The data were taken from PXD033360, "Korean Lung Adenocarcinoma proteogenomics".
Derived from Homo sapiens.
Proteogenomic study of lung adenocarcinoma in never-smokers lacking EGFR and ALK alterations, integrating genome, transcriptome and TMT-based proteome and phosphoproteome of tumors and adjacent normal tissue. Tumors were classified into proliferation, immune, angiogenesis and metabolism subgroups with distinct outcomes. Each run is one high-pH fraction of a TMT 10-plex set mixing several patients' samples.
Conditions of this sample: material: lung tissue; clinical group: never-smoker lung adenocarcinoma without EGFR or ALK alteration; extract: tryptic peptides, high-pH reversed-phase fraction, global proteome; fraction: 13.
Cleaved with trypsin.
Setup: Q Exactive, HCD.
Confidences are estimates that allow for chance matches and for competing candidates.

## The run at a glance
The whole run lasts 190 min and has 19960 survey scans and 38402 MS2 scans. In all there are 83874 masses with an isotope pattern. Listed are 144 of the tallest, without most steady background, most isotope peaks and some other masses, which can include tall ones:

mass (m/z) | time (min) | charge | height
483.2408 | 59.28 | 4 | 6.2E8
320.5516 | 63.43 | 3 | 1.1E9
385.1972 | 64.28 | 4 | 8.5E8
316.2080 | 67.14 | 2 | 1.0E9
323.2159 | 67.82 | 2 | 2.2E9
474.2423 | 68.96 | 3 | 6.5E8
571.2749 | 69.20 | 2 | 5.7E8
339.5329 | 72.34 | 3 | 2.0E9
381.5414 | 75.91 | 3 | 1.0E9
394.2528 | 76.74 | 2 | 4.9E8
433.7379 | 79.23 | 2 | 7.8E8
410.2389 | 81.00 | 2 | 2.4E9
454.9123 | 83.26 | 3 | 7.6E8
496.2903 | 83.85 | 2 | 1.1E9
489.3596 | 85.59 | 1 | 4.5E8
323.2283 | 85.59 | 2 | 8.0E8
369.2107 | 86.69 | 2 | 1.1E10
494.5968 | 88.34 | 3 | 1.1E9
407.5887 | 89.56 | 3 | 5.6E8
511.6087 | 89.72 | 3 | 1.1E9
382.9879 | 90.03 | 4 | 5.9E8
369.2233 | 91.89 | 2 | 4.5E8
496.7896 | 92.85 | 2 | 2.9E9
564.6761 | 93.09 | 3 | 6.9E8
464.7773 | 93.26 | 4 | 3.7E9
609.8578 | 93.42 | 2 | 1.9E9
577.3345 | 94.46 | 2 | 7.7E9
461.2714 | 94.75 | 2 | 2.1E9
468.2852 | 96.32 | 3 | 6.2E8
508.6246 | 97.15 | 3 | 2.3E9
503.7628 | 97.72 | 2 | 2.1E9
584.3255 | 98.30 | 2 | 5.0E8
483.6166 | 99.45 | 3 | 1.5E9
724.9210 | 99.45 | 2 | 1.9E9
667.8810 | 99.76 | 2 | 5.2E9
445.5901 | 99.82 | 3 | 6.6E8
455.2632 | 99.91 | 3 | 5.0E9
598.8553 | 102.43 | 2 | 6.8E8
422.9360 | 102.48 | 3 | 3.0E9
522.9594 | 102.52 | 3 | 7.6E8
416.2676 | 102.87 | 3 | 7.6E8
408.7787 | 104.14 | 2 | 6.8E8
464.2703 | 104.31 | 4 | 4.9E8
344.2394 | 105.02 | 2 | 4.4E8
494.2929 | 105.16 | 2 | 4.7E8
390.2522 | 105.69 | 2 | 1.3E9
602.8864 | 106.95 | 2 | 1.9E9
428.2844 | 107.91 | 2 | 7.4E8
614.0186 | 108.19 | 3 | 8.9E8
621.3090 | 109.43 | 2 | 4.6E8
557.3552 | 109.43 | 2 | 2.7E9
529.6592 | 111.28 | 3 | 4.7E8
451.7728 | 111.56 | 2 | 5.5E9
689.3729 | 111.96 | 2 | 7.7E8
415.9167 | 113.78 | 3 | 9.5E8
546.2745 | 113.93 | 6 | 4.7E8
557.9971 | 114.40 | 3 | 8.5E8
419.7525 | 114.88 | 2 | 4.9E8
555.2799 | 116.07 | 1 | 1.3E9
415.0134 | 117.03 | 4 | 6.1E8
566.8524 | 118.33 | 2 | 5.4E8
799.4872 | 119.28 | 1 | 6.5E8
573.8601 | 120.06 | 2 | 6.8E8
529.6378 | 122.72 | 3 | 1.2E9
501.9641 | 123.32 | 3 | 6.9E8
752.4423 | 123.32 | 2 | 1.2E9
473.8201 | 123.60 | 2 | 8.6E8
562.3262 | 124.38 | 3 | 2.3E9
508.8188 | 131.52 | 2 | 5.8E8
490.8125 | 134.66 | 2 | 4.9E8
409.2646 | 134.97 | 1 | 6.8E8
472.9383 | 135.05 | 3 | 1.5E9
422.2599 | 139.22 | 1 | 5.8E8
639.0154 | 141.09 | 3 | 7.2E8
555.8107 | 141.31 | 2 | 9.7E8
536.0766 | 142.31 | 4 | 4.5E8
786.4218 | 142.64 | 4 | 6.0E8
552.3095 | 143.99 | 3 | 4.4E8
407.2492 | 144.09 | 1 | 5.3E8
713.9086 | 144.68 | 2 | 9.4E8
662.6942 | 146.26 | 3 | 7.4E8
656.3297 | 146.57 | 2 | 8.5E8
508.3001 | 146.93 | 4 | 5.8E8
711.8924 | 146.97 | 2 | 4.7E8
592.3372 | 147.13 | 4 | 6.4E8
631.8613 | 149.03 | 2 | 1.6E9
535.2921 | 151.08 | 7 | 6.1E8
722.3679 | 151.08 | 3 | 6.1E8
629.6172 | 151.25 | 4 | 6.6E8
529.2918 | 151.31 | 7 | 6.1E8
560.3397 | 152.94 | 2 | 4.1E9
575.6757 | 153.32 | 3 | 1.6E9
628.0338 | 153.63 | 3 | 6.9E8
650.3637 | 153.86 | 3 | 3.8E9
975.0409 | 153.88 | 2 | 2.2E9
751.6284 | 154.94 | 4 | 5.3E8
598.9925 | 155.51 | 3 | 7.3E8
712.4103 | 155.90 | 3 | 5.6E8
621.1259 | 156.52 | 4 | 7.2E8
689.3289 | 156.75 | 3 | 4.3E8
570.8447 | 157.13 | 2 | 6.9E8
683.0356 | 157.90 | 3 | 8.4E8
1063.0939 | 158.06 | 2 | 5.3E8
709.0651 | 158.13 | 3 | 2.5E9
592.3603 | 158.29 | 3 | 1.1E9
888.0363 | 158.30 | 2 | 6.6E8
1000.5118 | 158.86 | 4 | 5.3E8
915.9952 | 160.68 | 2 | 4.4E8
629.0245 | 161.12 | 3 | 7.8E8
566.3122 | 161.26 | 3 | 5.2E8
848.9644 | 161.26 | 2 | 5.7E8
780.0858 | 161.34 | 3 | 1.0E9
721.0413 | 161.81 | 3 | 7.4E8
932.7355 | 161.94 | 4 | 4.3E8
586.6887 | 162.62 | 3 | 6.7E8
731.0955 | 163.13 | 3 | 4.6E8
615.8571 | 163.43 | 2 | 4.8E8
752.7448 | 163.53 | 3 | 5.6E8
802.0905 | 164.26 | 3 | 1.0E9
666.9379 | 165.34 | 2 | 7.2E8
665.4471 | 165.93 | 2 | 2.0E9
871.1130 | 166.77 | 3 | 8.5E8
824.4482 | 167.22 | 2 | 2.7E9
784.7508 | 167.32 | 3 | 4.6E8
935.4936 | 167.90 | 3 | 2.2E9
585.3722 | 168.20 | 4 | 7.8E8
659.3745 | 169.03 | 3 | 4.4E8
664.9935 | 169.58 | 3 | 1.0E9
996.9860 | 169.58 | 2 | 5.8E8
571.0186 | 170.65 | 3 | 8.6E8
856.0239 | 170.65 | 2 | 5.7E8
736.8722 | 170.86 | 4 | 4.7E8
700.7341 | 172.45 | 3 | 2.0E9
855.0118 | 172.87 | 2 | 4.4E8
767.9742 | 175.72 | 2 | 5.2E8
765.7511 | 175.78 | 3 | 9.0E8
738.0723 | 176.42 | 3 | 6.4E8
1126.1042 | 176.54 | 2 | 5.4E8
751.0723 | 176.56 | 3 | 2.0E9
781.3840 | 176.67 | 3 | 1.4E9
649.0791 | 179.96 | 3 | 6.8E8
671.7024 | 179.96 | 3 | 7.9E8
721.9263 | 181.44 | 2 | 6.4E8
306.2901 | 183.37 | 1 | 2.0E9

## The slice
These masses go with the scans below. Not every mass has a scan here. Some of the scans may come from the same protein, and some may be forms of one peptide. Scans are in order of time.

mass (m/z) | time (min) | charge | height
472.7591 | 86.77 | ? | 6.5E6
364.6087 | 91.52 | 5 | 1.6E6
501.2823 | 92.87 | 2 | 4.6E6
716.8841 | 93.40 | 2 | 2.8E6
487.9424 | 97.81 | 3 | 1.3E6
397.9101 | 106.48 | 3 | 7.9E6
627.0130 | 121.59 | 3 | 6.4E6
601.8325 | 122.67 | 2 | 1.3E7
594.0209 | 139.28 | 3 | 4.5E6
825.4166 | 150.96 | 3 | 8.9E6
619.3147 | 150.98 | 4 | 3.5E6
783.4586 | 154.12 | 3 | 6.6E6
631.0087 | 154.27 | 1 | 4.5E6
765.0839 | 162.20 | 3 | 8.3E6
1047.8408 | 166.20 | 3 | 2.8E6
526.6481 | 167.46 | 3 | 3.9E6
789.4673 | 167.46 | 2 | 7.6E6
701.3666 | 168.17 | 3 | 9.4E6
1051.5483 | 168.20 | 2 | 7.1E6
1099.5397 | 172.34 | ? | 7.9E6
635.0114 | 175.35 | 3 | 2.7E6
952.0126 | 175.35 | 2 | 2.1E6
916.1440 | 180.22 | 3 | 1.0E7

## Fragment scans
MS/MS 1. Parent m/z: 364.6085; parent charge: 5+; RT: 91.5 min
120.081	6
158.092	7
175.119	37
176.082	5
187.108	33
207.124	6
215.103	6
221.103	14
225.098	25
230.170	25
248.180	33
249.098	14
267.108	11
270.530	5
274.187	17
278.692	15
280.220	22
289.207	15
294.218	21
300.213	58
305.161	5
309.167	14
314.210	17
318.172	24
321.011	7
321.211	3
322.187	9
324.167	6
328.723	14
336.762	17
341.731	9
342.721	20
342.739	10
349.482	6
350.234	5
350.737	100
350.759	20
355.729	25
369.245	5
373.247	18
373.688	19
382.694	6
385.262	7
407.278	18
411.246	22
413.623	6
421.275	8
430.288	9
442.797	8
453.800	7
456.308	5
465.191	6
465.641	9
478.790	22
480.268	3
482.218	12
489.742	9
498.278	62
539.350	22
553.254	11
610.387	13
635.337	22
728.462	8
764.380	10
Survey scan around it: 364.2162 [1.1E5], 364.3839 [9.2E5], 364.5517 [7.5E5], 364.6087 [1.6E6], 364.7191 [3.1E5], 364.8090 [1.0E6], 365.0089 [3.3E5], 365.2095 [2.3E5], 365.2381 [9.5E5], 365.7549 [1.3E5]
Ions assigned: y1 +R (175.119), y2 +V (274.187), y3 +H (411.246), y4 +S (498.278), y5 +H (635.337), y5^2 (318.172), y6 +E (764.380), y6^2 (382.694), y8^2 +DV (489.742), b3^2 +[+229.1629]-RLG (278.692), b4^2 +A (314.210), b5 +T (728.462), b6^2 +I (421.275), b7^2 +D (478.790), y1-17 (158.092), y4-18 (480.268), y5-18^2 (309.167), y6-18^2 (373.688), b3-17 (539.350), b4-17 (610.387), b5-18^2 (355.729), int(SHV) (324.167), cleaved tag (230.170)
Candidate peptides:
* [+229.1629]-RLGATIDVEHSHVR (prob. 99%)
From: Ras-related GTP-binding protein A (RRAGA, Q7L523)

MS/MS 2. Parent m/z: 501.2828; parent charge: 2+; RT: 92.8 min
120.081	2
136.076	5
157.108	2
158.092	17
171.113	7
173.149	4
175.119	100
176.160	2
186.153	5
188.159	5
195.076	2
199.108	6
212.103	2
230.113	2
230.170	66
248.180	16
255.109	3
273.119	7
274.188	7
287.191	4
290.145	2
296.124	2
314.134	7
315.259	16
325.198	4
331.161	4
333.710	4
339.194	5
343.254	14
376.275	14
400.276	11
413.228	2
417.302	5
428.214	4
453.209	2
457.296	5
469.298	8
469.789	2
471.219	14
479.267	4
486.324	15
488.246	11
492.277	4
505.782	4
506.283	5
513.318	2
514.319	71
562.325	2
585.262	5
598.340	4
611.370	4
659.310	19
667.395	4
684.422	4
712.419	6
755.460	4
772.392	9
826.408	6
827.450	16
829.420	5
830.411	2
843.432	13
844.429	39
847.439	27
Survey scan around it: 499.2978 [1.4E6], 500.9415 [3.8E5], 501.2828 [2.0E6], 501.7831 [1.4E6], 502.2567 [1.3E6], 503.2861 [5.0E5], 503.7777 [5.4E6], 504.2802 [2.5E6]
Ions assigned: y1 +R (175.119), y2 +D (290.145), y4 +PT (488.246), y6 +GN (659.310), b1 +[+229.1629]-L (343.254), b2 +G (400.276), b3 +N (514.319), b4 +P (611.370), b5 +T (712.419), b6 +D (827.450), y1-18 (157.108), y1-17 (158.092), y2-17 (273.119), y4-17 (471.219), y5-17 (585.262), a1 (315.259), a3 (486.324), a5 (684.422), precursor-18^2 (492.277), int(PT-28) (171.113), int(PT) (199.108), int(NP) (212.103), int(PTD-18) (296.124), int(PTD) (314.134), cleaved tag (230.170)
Candidate peptides:
* [+229.1629]-LGNPTDR (prob. 99%)
From: Vesicle-associated membrane protein-associated protein B/C (VAPB, O95292)

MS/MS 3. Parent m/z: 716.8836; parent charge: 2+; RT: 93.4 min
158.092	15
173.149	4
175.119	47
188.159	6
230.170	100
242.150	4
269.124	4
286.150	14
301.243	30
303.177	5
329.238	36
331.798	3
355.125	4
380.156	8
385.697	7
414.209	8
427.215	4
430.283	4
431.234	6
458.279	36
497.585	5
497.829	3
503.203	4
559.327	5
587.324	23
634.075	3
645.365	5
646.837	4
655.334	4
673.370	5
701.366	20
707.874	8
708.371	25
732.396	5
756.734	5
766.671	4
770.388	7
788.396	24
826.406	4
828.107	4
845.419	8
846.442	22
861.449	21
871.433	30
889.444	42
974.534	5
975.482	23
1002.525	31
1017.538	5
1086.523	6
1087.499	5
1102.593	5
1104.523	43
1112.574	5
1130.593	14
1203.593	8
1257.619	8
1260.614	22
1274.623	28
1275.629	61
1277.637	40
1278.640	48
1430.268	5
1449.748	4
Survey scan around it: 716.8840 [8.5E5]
Ions assigned: y1 +R (175.119), y2 +Q (303.177), y3 +Q (431.234), y5 +TL (645.365), y6 +S (732.396), y7 +N (846.442), y8 +E (975.482), y9 +E (1104.523), b1 +[+229.1629]-V (329.238), b2 +E (458.279), b3 +E (587.324), b4 +N (701.366), b5 +S (788.396), b6 +T (889.444), b7 +L (1002.525), b8 +Q (1130.593), y1-17 (158.092), y2-17 (286.150), y3-17 (414.209), y9-18 (1086.523), y9-17 (1087.499), b5-18 (770.388), b6-18 (871.433), b8-18 (1112.574), a1 (301.243), a2 (430.283), a3 (559.327), a4 (673.370), a6 (861.449), a7 (974.534), a8 (1102.593), precursor-18^2 (707.874), precursor-17^2 (708.371), int(LQ) (242.150), cleaved tag (230.170)
Candidate peptides:
* [+229.1629]-VEENSTLQQR (prob. 99%)
From: Cingulin-like protein 1 (CGNL1, Q0VF96)

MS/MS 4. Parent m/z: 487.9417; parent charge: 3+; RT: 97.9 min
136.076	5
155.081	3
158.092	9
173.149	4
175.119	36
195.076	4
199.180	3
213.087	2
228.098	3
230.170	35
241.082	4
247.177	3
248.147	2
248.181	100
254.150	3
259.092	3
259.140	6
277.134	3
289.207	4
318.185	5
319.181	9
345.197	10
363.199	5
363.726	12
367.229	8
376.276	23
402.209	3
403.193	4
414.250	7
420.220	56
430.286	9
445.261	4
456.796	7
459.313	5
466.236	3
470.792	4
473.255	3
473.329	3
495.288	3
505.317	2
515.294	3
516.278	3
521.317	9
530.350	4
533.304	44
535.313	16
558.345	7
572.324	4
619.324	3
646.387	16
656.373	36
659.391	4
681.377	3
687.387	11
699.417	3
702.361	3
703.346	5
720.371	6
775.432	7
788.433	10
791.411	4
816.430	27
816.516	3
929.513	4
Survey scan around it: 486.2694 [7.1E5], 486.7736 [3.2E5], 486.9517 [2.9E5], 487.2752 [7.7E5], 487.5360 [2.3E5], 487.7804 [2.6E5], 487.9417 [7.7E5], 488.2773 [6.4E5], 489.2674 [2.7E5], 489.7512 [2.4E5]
Ions assigned: y1 +R (175.119), y3 +ST (363.199), y4 +G (420.220), y5 +L (533.304), y6 +I (646.387), y7 +E (775.432), b2 +[+229.1629]-LS (430.286), b3 +Q (558.345), b4 +E (687.387), b5 +E (816.430), b6 +I (929.513), y1-17 (158.092), y2-17 (259.140), y4-18 (402.209), y4-17 (403.193), y5-18 (515.294), y5-17 (516.278), a3 (530.350), a4 (659.391), a5 (788.433), cleaved tag (230.170)
Candidate peptides:
* [+229.1629]-LSQEEILGSTR (prob. 99%)
From: Kinesin light chain 4 (KLC4, Q9NSK0)

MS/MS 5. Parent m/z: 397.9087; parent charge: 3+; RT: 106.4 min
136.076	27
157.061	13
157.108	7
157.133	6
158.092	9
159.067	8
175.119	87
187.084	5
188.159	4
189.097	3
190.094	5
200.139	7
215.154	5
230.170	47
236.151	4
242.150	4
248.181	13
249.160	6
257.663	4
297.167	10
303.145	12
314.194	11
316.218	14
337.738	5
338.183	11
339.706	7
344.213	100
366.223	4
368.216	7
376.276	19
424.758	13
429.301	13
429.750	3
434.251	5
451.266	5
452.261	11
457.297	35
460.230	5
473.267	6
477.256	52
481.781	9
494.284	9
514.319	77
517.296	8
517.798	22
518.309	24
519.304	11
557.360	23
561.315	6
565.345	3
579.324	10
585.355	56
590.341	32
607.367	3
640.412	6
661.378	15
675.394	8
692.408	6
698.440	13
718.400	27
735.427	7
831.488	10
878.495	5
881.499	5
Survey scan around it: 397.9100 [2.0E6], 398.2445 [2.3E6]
Ions assigned: y1 +R (175.119), y3 +YR (494.284), y4 +L (607.367), y5^2 +A (339.706), y6 +G (735.427), y6^2 (368.216), y7^2 +L (424.758), b1 +[+229.1629]-N (344.213), b2 +L (457.297), b3 +G (514.319), b4 +A (585.355), b5 +L (698.440), y1-18 (157.108), y1-17 (158.092), y2-17 (314.194), y3-17 (477.256), y4-17 (590.341), y5-17 (661.378), y6-17 (718.400), y7-17 (831.488), a1 (316.218), a2 (429.301), a4 (557.360), int(LGA) (242.150), immonium Y (136.076), cleaved tag (230.170)
Candidate peptides:
* [+229.1629]-NLGALYRR (prob. 99%)
From: Kinesin light chain 4 (KLC4, Q9NSK0) (or a close relative)

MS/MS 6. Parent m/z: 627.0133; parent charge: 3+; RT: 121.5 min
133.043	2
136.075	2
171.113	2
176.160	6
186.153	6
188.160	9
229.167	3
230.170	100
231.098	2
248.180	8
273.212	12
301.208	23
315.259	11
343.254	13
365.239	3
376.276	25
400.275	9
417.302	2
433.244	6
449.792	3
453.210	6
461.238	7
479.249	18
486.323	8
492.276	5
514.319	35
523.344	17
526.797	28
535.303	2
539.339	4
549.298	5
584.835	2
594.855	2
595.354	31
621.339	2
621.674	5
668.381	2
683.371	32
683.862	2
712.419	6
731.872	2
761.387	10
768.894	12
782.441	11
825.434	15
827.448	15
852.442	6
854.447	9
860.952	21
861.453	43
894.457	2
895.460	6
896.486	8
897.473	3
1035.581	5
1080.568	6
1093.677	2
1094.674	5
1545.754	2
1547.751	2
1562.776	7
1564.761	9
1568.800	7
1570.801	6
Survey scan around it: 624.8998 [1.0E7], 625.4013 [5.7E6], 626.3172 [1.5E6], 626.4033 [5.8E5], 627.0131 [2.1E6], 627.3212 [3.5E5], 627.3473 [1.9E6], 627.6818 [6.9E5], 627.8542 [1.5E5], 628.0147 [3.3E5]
Against scan 2, the neutral mass is about 877.47 Da heavier. The peaks in common include that scan's b1, b2, b3, b5 and b6.
Ions assigned: y1 +K[+229.1629] (376.276), y2 +F (523.344), y3 +C[+57.0215] (683.371), y4 +V (782.441), y5 +N (896.486), y6^2 +R (526.797), y11^2 (768.894), b1 +[+229.1629]-L (343.254), b2 +G (400.275), b3 +N (514.319), b5 +PT (712.419), b6 +D (827.448), b7^2 +R (492.276), b8^2 +N (549.298), y10-17^2 (731.872), b8-17 (1080.568), a1 (315.259), a3 (486.323), precursor-17^3 (621.339), immonium C(cam) (133.043), cleaved tag (230.170)
Candidate peptides:
* [+229.1629]-LGNPTDRNVC[+57.0215]FK[+229.1629] (prob. 99%)
From: Vesicle-associated membrane protein-associated protein B/C (VAPB, O95292)

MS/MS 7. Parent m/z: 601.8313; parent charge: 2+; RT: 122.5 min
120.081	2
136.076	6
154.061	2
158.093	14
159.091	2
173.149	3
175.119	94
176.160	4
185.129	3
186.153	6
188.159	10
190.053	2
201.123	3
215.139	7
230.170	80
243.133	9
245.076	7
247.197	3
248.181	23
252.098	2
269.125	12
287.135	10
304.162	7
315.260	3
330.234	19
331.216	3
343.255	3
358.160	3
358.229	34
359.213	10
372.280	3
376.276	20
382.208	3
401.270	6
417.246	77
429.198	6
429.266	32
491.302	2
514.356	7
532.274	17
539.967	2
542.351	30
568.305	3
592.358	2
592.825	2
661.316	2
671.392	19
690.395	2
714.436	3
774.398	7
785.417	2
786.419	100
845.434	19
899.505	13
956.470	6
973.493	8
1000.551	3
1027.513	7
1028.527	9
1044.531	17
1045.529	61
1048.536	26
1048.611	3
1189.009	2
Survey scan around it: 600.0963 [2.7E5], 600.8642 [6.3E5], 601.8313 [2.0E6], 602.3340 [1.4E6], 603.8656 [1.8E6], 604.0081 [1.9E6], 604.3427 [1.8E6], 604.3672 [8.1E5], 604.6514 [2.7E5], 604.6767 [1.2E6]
Ions assigned: y1 +R (175.119), y2 +E (304.162), y3 +L (417.246), y4 +D (532.274), y5 +E (661.316), y6 +L (774.398), y7 +A (845.434), b1 +[+229.1629]-Q (358.229), b2 +A (429.266), b3 +L (542.351), b4 +E (671.392), b5 +D (786.419), b6 +L (899.505), y1-17 (158.093), y2-17 (287.135), a1 (330.234), a2 (401.270), a3 (514.356), precursor-18^2 (592.825), int(AL) (185.129), int(LE-28) (215.139), int(LE) (243.133), int(ED) (245.076), int(LED) (358.160), int(ALED) (429.198), cleaved tag (230.170)
Candidate peptides:
* [+229.1629]-QALEDLER (prob. 99%)
From: Kinesin light chain 4 (KLC4, Q9NSK0) (or a close relative)

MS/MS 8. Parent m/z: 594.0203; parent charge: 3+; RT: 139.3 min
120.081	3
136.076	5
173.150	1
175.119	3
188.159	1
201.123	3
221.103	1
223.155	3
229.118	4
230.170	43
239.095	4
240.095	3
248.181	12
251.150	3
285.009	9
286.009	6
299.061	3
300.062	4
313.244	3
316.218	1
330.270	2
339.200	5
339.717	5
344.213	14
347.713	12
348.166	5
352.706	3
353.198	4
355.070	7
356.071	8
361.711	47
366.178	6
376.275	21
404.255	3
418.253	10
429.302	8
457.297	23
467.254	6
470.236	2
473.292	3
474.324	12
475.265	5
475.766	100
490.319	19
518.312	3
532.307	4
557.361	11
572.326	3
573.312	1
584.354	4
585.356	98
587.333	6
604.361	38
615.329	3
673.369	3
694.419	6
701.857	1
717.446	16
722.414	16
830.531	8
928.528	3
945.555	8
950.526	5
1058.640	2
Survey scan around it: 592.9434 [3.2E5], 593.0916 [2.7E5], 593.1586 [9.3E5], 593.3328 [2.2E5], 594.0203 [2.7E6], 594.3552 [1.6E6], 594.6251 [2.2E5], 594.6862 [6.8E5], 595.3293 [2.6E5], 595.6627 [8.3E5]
Ions assigned: y1 +K[+229.1629] (376.275), y2 +N (490.319), y3 +N (604.361), y4 +L (717.446), y5 +L (830.531), y6 +D (945.555), y7 +L (1058.640), b1 +[+229.1629]-N (344.213), b2 +L (457.297), b3 +Q (585.356), b4 +H (722.414), b4^2 (361.711), b5^2 +L (418.253), b6 +D (950.526), b6^2 (475.766), b7^2 +L (532.307), y2-17 (473.292), y3-17 (587.333), y6-17 (928.528), b4-18^2 (352.706), b4-17^2 (353.198), b6-17^2 (467.254), a1 (316.218), a2 (429.302), a3 (557.361), a4 (694.419), int(LD-28) (201.123), int(HL-28) (223.155), int(LD) (229.118), int(HL) (251.150), int(HLD) (366.178), cleaved tag (230.170)
Candidate peptides:
* [+229.1629]-NLQHLDLLNNK[+229.1629] (prob. 99%)
From: Leucine-rich repeat-containing protein 59 (LRRC59, Q96AG4)

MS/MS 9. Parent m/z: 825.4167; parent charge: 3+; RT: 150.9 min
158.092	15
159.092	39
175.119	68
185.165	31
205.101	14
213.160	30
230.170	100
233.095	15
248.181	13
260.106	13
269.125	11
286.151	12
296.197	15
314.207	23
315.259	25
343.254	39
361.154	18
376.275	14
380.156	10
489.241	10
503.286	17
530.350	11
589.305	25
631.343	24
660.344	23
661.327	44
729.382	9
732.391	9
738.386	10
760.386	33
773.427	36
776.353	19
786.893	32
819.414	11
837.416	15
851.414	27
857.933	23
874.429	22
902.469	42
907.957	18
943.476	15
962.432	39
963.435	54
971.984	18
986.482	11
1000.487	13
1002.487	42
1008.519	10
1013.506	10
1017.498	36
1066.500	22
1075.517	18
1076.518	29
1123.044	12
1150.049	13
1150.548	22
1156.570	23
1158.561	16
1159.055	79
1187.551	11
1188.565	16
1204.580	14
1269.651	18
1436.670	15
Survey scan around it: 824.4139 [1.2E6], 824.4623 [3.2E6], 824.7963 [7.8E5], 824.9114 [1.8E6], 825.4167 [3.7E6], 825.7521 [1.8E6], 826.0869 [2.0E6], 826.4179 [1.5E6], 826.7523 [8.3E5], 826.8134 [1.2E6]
Ions assigned: y1 +R (175.119), y5 (589.305), y6 +A (660.344), y7 +L (773.427), y8 +E (902.469), y9 +D (1017.498), y14^2 (857.933), y16^2 +QE (986.482), y17^2 +C[+57.0215] (1066.500), b1 +[+229.1629]-L (343.254), b2 +C[+57.0215] (503.286), b3 +Q (631.343), b4 +E (760.386), b5 +N (874.429), b6 +Q (1002.487), b7 +W (1188.565), b9^2 +LR (729.382), b10^2 +D (786.893), b11^2 +E (851.414), b12^2 +L (907.957), b13^2 +A (943.476), b14^2 +G (971.984), y1-17 (158.092), y2-17 (286.151), y10-17 (1156.570), y11-17 (1269.651), b15-18^2 (1013.506), a1 (315.259), a4 (732.391), precursor-18^3 (819.414), immonium W (159.092), cleaved tag (230.170)
Candidate peptides:
* [+229.1629]-LC[+57.0215]QENQWLRDELAGTQQR (prob. 99%)
From: Kinesin light chain 4 (KLC4, Q9NSK0)

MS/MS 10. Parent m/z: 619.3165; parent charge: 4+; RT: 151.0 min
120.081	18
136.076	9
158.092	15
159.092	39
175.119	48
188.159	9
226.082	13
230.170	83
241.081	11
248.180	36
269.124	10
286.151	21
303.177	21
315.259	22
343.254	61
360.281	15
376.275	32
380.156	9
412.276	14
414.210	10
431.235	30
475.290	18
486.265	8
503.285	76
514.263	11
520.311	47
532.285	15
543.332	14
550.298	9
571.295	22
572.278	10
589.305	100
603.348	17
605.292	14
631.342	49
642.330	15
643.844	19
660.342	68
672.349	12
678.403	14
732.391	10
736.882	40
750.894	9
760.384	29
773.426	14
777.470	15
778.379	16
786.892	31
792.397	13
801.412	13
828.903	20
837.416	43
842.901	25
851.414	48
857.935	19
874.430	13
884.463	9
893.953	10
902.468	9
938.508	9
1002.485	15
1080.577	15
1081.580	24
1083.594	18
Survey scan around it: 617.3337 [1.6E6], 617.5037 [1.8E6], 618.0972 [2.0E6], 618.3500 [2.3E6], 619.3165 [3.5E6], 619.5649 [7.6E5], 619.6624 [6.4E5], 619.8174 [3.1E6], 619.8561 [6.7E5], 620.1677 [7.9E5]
The same neutral mass as scan 9, in a different charge state and at about the same time. Recurring here: that scan's b10^2, b11^2, y1, y5, y6, y7, y8 and y14^2.
Ions assigned: y1 +R (175.119), y2 +Q (303.177), y3 +Q (431.235), y4 +T (532.285), y5 +G (589.305), y6 +A (660.342), y7 +L (773.426), y8 +E (902.468), y11^2 +LRD (643.844), y12^2 +W (736.882), y14^2 +NQ (857.935), b1 +[+229.1629]-L (343.254), b2 +C[+57.0215] (503.285), b3 +Q (631.342), b4 +E (760.384), b5 +N (874.430), b6 +Q (1002.485), b10^2 (786.892), b11^2 +E (851.414), y1-17 (158.092), y2-17 (286.151), y3-17 (414.210), y5-18 (571.295), y5-17 (572.278), y6-18 (642.330), y8-18 (884.463), y13-17^2 (792.397), b10-17^2 (778.379), b11-17^2 (842.901), a1 (315.259), a2 (475.290), a3 (603.348), a4 (732.391), int(LRDE) (514.263), immonium W (159.092), cleaved tag (230.170)
Candidate peptides:
* [+229.1629]-LC[+57.0215]QENQWLRDELAGTQQR (prob. 99%)
From: Kinesin light chain 4 (KLC4, Q9NSK0)

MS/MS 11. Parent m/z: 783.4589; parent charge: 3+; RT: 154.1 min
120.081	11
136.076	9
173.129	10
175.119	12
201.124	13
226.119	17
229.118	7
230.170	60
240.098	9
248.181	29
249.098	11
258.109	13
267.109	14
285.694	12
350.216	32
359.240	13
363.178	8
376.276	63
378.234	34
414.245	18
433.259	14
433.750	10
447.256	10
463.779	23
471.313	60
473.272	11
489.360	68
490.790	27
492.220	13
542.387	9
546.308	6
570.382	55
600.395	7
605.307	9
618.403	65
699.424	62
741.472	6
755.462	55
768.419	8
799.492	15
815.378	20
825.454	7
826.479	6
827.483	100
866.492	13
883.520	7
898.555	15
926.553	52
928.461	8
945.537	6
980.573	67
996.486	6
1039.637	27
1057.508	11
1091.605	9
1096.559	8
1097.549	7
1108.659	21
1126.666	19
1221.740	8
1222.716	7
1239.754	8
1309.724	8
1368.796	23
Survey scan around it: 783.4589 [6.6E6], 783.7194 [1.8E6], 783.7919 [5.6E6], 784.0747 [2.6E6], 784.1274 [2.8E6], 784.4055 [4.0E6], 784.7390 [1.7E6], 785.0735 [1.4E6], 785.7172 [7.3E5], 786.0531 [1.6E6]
Ions assigned: y1 +K[+229.1629] (376.276), y2 +L (489.360), y3 +E (618.403), y4 +H (755.462), y4^2 (378.234), y5 +Q (883.520), y6 +P (980.573), y6^2 (490.790), y9 +SLE (1309.724), b2 +[+42.0106]-AK[+229.1629] (471.313), b3 +V (570.382), b3^2 (285.694), b4 +E (699.424), b4^2 (350.216), b5 +Q (827.483), b5^2 (414.245), b6 +V (926.553), b6^2 (463.779), b7 +L (1039.637), b8 +S (1126.666), b9 +L (1239.754), b10 +E (1368.796), y3-18 (600.395), y5-17 (866.492), y5-18^2 (433.259), y5-17^2 (433.750), y7-18 (1091.605), y7-18^2 (546.308), b8-18 (1108.659), b9-18 (1221.740), a3 (542.387), a5 (799.492), a6 (898.555), int(LS-28) (173.129), int(LS) (201.124), int(PQ) (226.119), int(VE) (229.118), int(EQ-18) (240.098), int(HE-18) (249.098), int(EQ) (258.109), int(HE) (267.109), int(PQH) (363.178), int(EPQH) (492.220), int(PQHEL) (605.307), cleaved tag (230.170)
Candidate peptides:
* [+42.0106]-AK[+229.1629]VEQVLSLEPQHELK[+229.1629] (prob. 99%)
From: Vesicle-associated membrane protein-associated protein B/C (VAPB, O95292)

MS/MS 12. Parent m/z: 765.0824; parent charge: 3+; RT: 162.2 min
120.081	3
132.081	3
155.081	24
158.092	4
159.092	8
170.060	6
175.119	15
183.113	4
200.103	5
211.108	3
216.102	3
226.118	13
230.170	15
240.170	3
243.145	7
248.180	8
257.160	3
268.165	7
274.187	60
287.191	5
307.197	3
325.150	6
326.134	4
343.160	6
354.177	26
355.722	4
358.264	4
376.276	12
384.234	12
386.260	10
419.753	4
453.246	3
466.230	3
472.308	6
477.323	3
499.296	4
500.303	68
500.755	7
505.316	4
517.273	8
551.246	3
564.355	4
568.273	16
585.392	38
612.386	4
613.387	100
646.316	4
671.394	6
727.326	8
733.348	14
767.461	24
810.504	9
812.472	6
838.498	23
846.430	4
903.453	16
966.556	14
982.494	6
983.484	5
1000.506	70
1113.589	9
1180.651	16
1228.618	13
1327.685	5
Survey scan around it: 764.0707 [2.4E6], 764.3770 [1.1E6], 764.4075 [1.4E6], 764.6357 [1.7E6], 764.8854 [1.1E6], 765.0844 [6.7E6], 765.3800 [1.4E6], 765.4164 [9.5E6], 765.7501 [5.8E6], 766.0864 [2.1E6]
Ions assigned: y1 +R (175.119), y2 +V (274.187), y4 +QD (517.273), y5 +E (646.316), y6 +S (733.348), y7 +L (846.430), y8 +G (903.453), y9 +P (1000.506), y9^2 (500.755), y10 +L (1113.589), y11 +D (1228.618), y12 +V (1327.685), b1 +[+229.1629]-G (287.191), b2 +V (386.260), b3 +N (500.303), b4 +L (613.387), b6 +PG (767.461), b7 +A (838.498), b8 +Q (966.556), b10 +VD (1180.651), y1-17 (158.092), y2-17 (257.160), y9-18 (982.494), y9-17 (983.484), a2 (358.264), a3 (472.308), a4 (585.392), a7 (810.504), int(PG) (155.081), int(AQ) (200.103), int(PGA) (226.118), int(LPG) (268.165), int(QVD) (343.160), int(PGAQ) (354.177), int(PGAQV) (453.246), int(PGAQVD) (568.273), cleaved tag (230.170)
Candidate peptides:
* [+229.1629]-GVNLPGAQVDLPGLSEQDVR (prob. 99%)
From: Pyruvate kinase PKLR (PKLR, P30613)

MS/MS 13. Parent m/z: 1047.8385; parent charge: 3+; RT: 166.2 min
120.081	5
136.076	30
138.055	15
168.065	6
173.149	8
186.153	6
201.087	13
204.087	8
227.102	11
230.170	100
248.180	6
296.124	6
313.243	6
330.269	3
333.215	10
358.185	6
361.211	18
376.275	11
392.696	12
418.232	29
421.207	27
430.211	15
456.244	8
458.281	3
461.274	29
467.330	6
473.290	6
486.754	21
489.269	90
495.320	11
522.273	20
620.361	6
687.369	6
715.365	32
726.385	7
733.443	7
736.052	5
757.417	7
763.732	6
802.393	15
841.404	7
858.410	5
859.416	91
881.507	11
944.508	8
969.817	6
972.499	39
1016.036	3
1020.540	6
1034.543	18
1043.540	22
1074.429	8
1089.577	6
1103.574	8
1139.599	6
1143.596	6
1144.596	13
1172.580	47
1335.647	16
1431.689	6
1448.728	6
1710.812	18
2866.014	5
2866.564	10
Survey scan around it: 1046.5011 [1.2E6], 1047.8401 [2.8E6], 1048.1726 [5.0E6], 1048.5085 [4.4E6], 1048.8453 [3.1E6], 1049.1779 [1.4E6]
Ions assigned: y10 (1074.429), y11 +K[+229.1629] (1431.689), b1 +[+229.1629]-M (361.211), b2 +G (418.232), b3 +A (489.269), b5 +PE (715.365), b6 +S (802.393), b7 +G (859.416), b8 +L (972.499), b9 +A (1043.540), b10 +E (1172.580), b11 +Y (1335.647), b12 +L (1448.728), b14 +FD (1710.812), b15^2 +K[+229.1629] (1034.543), b7-18 (841.404), b17-18^2 (1144.596), a1 (333.215), a3 (461.274), a5 (687.369), a8 (944.508), int(AE) (201.087), int(PE) (227.102), int(K[+229.1629]H-28) (467.330), int(DK[+229.1629]) (473.290), int(K[+229.1629]H) (495.320), int(FDK[+229.1629]) (620.361), int(LFDK[+229.1629]) (733.443), int(FDK[+229.1629]H) (757.417), immonium F (120.081), immonium Y (136.076), cleaved tag (230.170)
Candidate peptides:
* [+229.1629]-MGAPESGLAEYLFDK[+229.1629]HTLGDSDNES (prob. 99%)
From: Ferritin heavy chain (FTH1, P02794)

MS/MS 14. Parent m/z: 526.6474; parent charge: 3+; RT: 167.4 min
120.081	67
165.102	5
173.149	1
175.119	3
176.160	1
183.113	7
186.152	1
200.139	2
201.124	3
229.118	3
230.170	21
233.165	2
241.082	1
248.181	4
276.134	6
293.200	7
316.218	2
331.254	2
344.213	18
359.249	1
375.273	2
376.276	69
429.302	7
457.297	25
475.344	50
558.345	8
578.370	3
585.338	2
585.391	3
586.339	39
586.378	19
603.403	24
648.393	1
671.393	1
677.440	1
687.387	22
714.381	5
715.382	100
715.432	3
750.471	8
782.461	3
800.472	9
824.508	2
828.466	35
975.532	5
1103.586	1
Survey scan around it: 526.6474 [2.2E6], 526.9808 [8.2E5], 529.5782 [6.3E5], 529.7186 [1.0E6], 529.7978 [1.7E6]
Ions assigned: y1 +K[+229.1629] (376.276), y2 +V (475.344), y3 +Q (603.403), y4 +F (750.471), b1 +[+229.1629]-N (344.213), b2 +L (457.297), b3 +E (586.339), b4 +E (715.382), b5 +L (828.466), b6 +F (975.532), b7 +Q (1103.586), y1-17 (359.249), y3-18 (585.391), y3-17 (586.378), a1 (316.218), a2 (429.302), a3 (558.345), a4 (687.387), a5 (800.472), int(FQ) (276.134), immonium F (120.081), cleaved tag (230.170)
Candidate peptides:
* [+229.1629]-NLEELFQVK[+229.1629] (prob. 99%)
From: Cingulin-like protein 1 (CGNL1, Q0VF96)

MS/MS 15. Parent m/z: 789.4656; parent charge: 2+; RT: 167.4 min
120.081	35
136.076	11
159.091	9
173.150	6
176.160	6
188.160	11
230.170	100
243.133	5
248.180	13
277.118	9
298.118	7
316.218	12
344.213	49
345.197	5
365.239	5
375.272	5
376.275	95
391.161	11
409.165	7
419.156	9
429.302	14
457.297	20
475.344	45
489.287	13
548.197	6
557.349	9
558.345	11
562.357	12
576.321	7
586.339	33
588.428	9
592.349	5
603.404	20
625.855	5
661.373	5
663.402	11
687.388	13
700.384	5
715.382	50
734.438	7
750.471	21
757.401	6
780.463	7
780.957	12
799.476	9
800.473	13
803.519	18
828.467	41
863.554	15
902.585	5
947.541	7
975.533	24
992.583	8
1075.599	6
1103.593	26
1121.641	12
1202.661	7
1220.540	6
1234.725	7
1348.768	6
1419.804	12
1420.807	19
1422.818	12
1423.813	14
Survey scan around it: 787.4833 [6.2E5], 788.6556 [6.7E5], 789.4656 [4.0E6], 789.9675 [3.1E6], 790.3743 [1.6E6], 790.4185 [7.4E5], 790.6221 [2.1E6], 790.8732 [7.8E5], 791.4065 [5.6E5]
The same neutral mass as scan 14, in a different charge state and at about the same time. Shared peaks include scan 14's b4, b5, b6, b7, y1, y2, y3 and y4.
Ions assigned: y1 +K[+229.1629] (376.275), y2 +V (475.344), y3 +Q (603.404), y4 +F (750.471), y5 +L (863.554), y7 +EE (1121.641), y8 +L (1234.725), b1 +[+229.1629]-N (344.213), b2 +L (457.297), b3 +E (586.339), b4 +E (715.382), b5 +L (828.467), b6 +F (975.533), b7 +Q (1103.593), b8 +V (1202.661), a1 (316.218), a2 (429.302), a3 (558.345), a4 (687.388), a5 (800.473), a6 (947.541), a7 (1075.599), precursor-18^2 (780.463), precursor-17^2 (780.957), int(LE) (243.133), immonium F (120.081), cleaved tag (230.170)
Candidate peptides:
* [+229.1629]-NLEELFQVK[+229.1629] (prob. 99%)
From: Cingulin-like protein 1 (CGNL1, Q0VF96)

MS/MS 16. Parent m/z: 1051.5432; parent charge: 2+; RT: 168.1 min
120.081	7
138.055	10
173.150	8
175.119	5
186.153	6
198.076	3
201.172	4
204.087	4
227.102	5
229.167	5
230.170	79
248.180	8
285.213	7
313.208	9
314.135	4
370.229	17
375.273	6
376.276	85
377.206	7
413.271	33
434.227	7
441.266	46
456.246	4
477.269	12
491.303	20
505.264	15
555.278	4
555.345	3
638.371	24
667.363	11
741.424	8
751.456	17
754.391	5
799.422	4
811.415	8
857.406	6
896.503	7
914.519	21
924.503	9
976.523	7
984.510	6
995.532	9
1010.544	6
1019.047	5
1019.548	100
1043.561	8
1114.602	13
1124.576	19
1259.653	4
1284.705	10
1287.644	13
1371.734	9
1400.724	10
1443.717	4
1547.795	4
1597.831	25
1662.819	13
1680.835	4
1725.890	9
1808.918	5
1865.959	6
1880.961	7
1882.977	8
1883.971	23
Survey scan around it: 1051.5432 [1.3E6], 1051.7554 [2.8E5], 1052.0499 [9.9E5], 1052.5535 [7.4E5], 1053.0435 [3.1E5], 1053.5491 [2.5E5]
Ions assigned: y1 +K[+229.1629] (376.276), y2 +D (491.303), y3 +F (638.371), y4 +L (751.456), y5 +Y (914.519), y6 +E (1043.561), y7 +A (1114.602), y9 +GL (1284.705), y10 +S (1371.734), y12 +PE (1597.831), y12^2 (799.422), y14 +GA (1725.890), b1 +[+229.1629]-M[+15.9949] (377.206), b2 +G (434.227), b3 +A (505.264), y5-18 (896.503), b2-64 (370.229), b3-64 (441.266), b5-64 (667.363), b6-64 (754.391), b7-64 (811.415), b7-18 (857.406), b8-64 (924.503), b9-64 (995.532), b10-64 (1124.576), b11-64 (1287.644), b12-64 (1400.724), b13-64 (1547.795), b14-64 (1662.819), a3 (477.269), precursor-64^2 (1019.548), int(PES) (314.135), int(PESGLA) (555.278), immonium F (120.081), cleaved tag (230.170)
Candidate peptides:
* [+229.1629]-M[+15.9949]GAPESGLAEYLFDK[+229.1629] (prob. 99%)
From: Ferritin heavy chain (FTH1, P02794)

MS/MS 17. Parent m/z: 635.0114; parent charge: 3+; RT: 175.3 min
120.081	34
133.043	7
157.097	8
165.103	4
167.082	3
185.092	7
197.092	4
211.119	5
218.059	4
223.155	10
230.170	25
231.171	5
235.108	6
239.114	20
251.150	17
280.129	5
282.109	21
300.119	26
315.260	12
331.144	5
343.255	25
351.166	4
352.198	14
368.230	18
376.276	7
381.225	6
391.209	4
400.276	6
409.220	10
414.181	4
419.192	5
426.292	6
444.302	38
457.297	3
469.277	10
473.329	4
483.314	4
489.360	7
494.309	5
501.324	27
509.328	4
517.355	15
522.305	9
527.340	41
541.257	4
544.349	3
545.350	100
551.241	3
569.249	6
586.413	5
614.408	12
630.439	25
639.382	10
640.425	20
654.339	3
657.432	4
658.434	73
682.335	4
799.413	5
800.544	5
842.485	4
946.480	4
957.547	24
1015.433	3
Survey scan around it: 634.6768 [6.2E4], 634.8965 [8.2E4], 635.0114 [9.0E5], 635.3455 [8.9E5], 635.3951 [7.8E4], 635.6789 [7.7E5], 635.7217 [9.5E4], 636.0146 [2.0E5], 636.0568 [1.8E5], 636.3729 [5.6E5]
Ions assigned: y2 +LV (231.171), y3 +H (368.230), y4 +T (469.277), y6 +GL (639.382), y7 +C[+57.0215] (799.413), y8 +F (946.480), b1 +[+229.1629]-L (343.255), b2 +T (444.302), b3 +T (545.350), b4 +L (658.434), b7 +PSD (957.547), y7-18^2 (391.209), b2-18 (426.292), b3-18 (527.340), b4-18 (640.425), a1 (315.260), a3 (517.355), a4 (630.439), int(PS-28) (157.097), int(PS-18) (167.082), int(PS) (185.092), int(TH-28) (211.119), int(C[+57.0215]G) (218.059), int(HL-28) (223.155), int(TH) (239.114), int(HL) (251.150), int(PSD-18) (282.109), int(PSD) (300.119), int(C[+57.0215]GL) (331.144), int(LTH) (352.198), int(GLTH) (409.220), immonium F (120.081), immonium C(cam) (133.043), cleaved tag (230.170)
Candidate peptides:
* [+229.1629]-LTTLPSDFC[+57.0215]GLTHLV (prob. 99%)
From: Leucine-rich repeat-containing protein 59 (LRRC59, Q96AG4)

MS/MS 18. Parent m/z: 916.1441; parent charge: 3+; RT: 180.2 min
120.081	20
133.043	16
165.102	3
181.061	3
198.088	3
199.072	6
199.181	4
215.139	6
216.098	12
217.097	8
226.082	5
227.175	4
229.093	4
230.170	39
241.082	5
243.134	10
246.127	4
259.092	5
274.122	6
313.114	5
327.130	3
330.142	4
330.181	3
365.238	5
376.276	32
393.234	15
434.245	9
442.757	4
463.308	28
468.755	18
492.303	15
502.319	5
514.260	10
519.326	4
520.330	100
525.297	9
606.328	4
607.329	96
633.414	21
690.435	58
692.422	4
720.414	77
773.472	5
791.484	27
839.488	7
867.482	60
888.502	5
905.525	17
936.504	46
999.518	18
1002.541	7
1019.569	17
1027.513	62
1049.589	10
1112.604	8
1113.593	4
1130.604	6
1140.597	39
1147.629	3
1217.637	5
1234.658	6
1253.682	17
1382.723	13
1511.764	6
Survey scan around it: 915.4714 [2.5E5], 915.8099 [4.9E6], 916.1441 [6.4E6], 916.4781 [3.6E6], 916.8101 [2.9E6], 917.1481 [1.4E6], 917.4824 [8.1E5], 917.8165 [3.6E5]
Ions assigned: y1 +K[+229.1629] (376.276), y2 +S (463.308), y3 +G (520.330), y4 +L (633.414), y5 +G (690.435), y6 +T (791.484), y7 +N (905.525), y8 +N (1019.569), y9 +Q (1147.629), y10 +S (1234.658), b1 +[+229.1629]-Y (393.234), b2 +V (492.303), b3 +D (607.329), b4 +I (720.414), b5 +F (867.482), b6 +C[+57.0215] (1027.513), b7 +L (1140.597), b8 +L (1253.682), b9 +E (1382.723), b10 +E (1511.764), y3-18 (502.319), y6-18 (773.472), y7-17 (888.502), y8-17 (1002.541), y9-17 (1130.604), y10-17 (1217.637), a1 (365.238), a4 (692.422), a5 (839.488), a6 (999.518), a7 (1112.604), int(SQ-18) (198.088), int(LL-28) (199.181), int(LE-28) (215.139), int(SQ) (216.098), int(LL) (227.175), int(NN) (229.093), int(EE-18) (241.082), int(LE) (243.134), int(C[+57.0215]L-28) (246.127), int(EE) (259.092), int(C[+57.0215]L) (274.122), int(SQN) (330.142), immonium F (120.081), immonium C(cam) (133.043), cleaved tag (230.170)
Candidate peptides:
* [+229.1629]-YVDIFC[+57.0215]LLEESQNNTGLGSK[+229.1629] isolated at M+1 (prob. 99%)
From: Sterile alpha motif domain-containing protein 9 (SAMD9, Q5K651)

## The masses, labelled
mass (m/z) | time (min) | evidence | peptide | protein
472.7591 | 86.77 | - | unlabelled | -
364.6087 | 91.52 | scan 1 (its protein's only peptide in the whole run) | [+229.1629]-RLGATIDVEHSHVR | RRAGA (rests on one peptide)
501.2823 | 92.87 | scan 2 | [+229.1629]-LGNPTDR | VAPB
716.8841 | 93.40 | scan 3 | [+229.1629]-VEENSTLQQR | CGNL1
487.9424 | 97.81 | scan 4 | [+229.1629]-LSQEEILGSTR | KLC4
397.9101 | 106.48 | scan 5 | [+229.1629]-NLGALYRR | KLC4 (or a close relative)
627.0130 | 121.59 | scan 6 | [+229.1629]-LGNPTDRNVC[+57.0215]FK[+229.1629] | VAPB
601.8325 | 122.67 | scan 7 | [+229.1629]-QALEDLER | KLC4 (or a close relative)
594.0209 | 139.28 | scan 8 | [+229.1629]-NLQHLDLLNNK[+229.1629] | LRRC59
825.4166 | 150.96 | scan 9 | [+229.1629]-LC[+57.0215]QENQWLRDELAGTQQR | KLC4
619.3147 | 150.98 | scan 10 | [+229.1629]-LC[+57.0215]QENQWLRDELAGTQQR | KLC4
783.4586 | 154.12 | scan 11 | [+42.0106]-AK[+229.1629]VEQVLSLEPQHELK[+229.1629] | VAPB
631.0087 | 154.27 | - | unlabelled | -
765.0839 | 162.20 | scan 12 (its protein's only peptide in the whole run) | [+229.1629]-GVNLPGAQVDLPGLSEQDVR | PKLR (rests on one peptide)
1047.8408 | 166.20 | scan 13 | [+229.1629]-MGAPESGLAEYLFDK[+229.1629]HTLGDSDNES | FTH1
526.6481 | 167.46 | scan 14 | [+229.1629]-NLEELFQVK[+229.1629] | CGNL1
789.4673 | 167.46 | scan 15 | [+229.1629]-NLEELFQVK[+229.1629] | CGNL1
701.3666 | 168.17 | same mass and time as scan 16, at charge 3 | [+229.1629]-M[+15.9949]GAPESGLAEYLFDK[+229.1629] | FTH1
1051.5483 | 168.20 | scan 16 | [+229.1629]-M[+15.9949]GAPESGLAEYLFDK[+229.1629] | FTH1
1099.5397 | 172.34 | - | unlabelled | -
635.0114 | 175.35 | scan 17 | [+229.1629]-LTTLPSDFC[+57.0215]GLTHLV | LRRC59
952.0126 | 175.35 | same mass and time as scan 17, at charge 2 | [+229.1629]-LTTLPSDFC[+57.0215]GLTHLV | LRRC59
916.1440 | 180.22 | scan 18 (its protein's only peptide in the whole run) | [+229.1629]-YVDIFC[+57.0215]LLEESQNNTGLGSK[+229.1629] isolated at M+1 | SAMD9 (rests on one peptide)

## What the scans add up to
- Scans 2, 6 and 11: 3 peptides of Vesicle-associated membrane protein-associated protein B/C (VAPB, O95292). These scans cover residues 2-17 and 32-43 of its 243 residues.
- Scans 3, 14 and 15: 2 peptides of Cingulin-like protein 1 (CGNL1, Q0VF96). These scans cover residues 662-671 and 682-690 of its 1302 residues.
- Scans 4, 5, 7, 9 and 10: 4 peptides of Kinesin light chain 4 (KLC4, Q9NSK0). These scans cover residues 17-27, 112-129, 236-243 and 469-476 of its 619 residues. 2 of the peptides could also come from a close relative.
- Scans 8 and 17: 2 peptides of Leucine-rich repeat-containing protein 59 (LRRC59, Q96AG4). These scans cover residues 51-65 and 86-96 of its 307 residues.
- Scans 13 and 16: 2 peptides of Ferritin heavy chain (FTH1, P02794). These scans cover residues 159-183 of its 183 residues.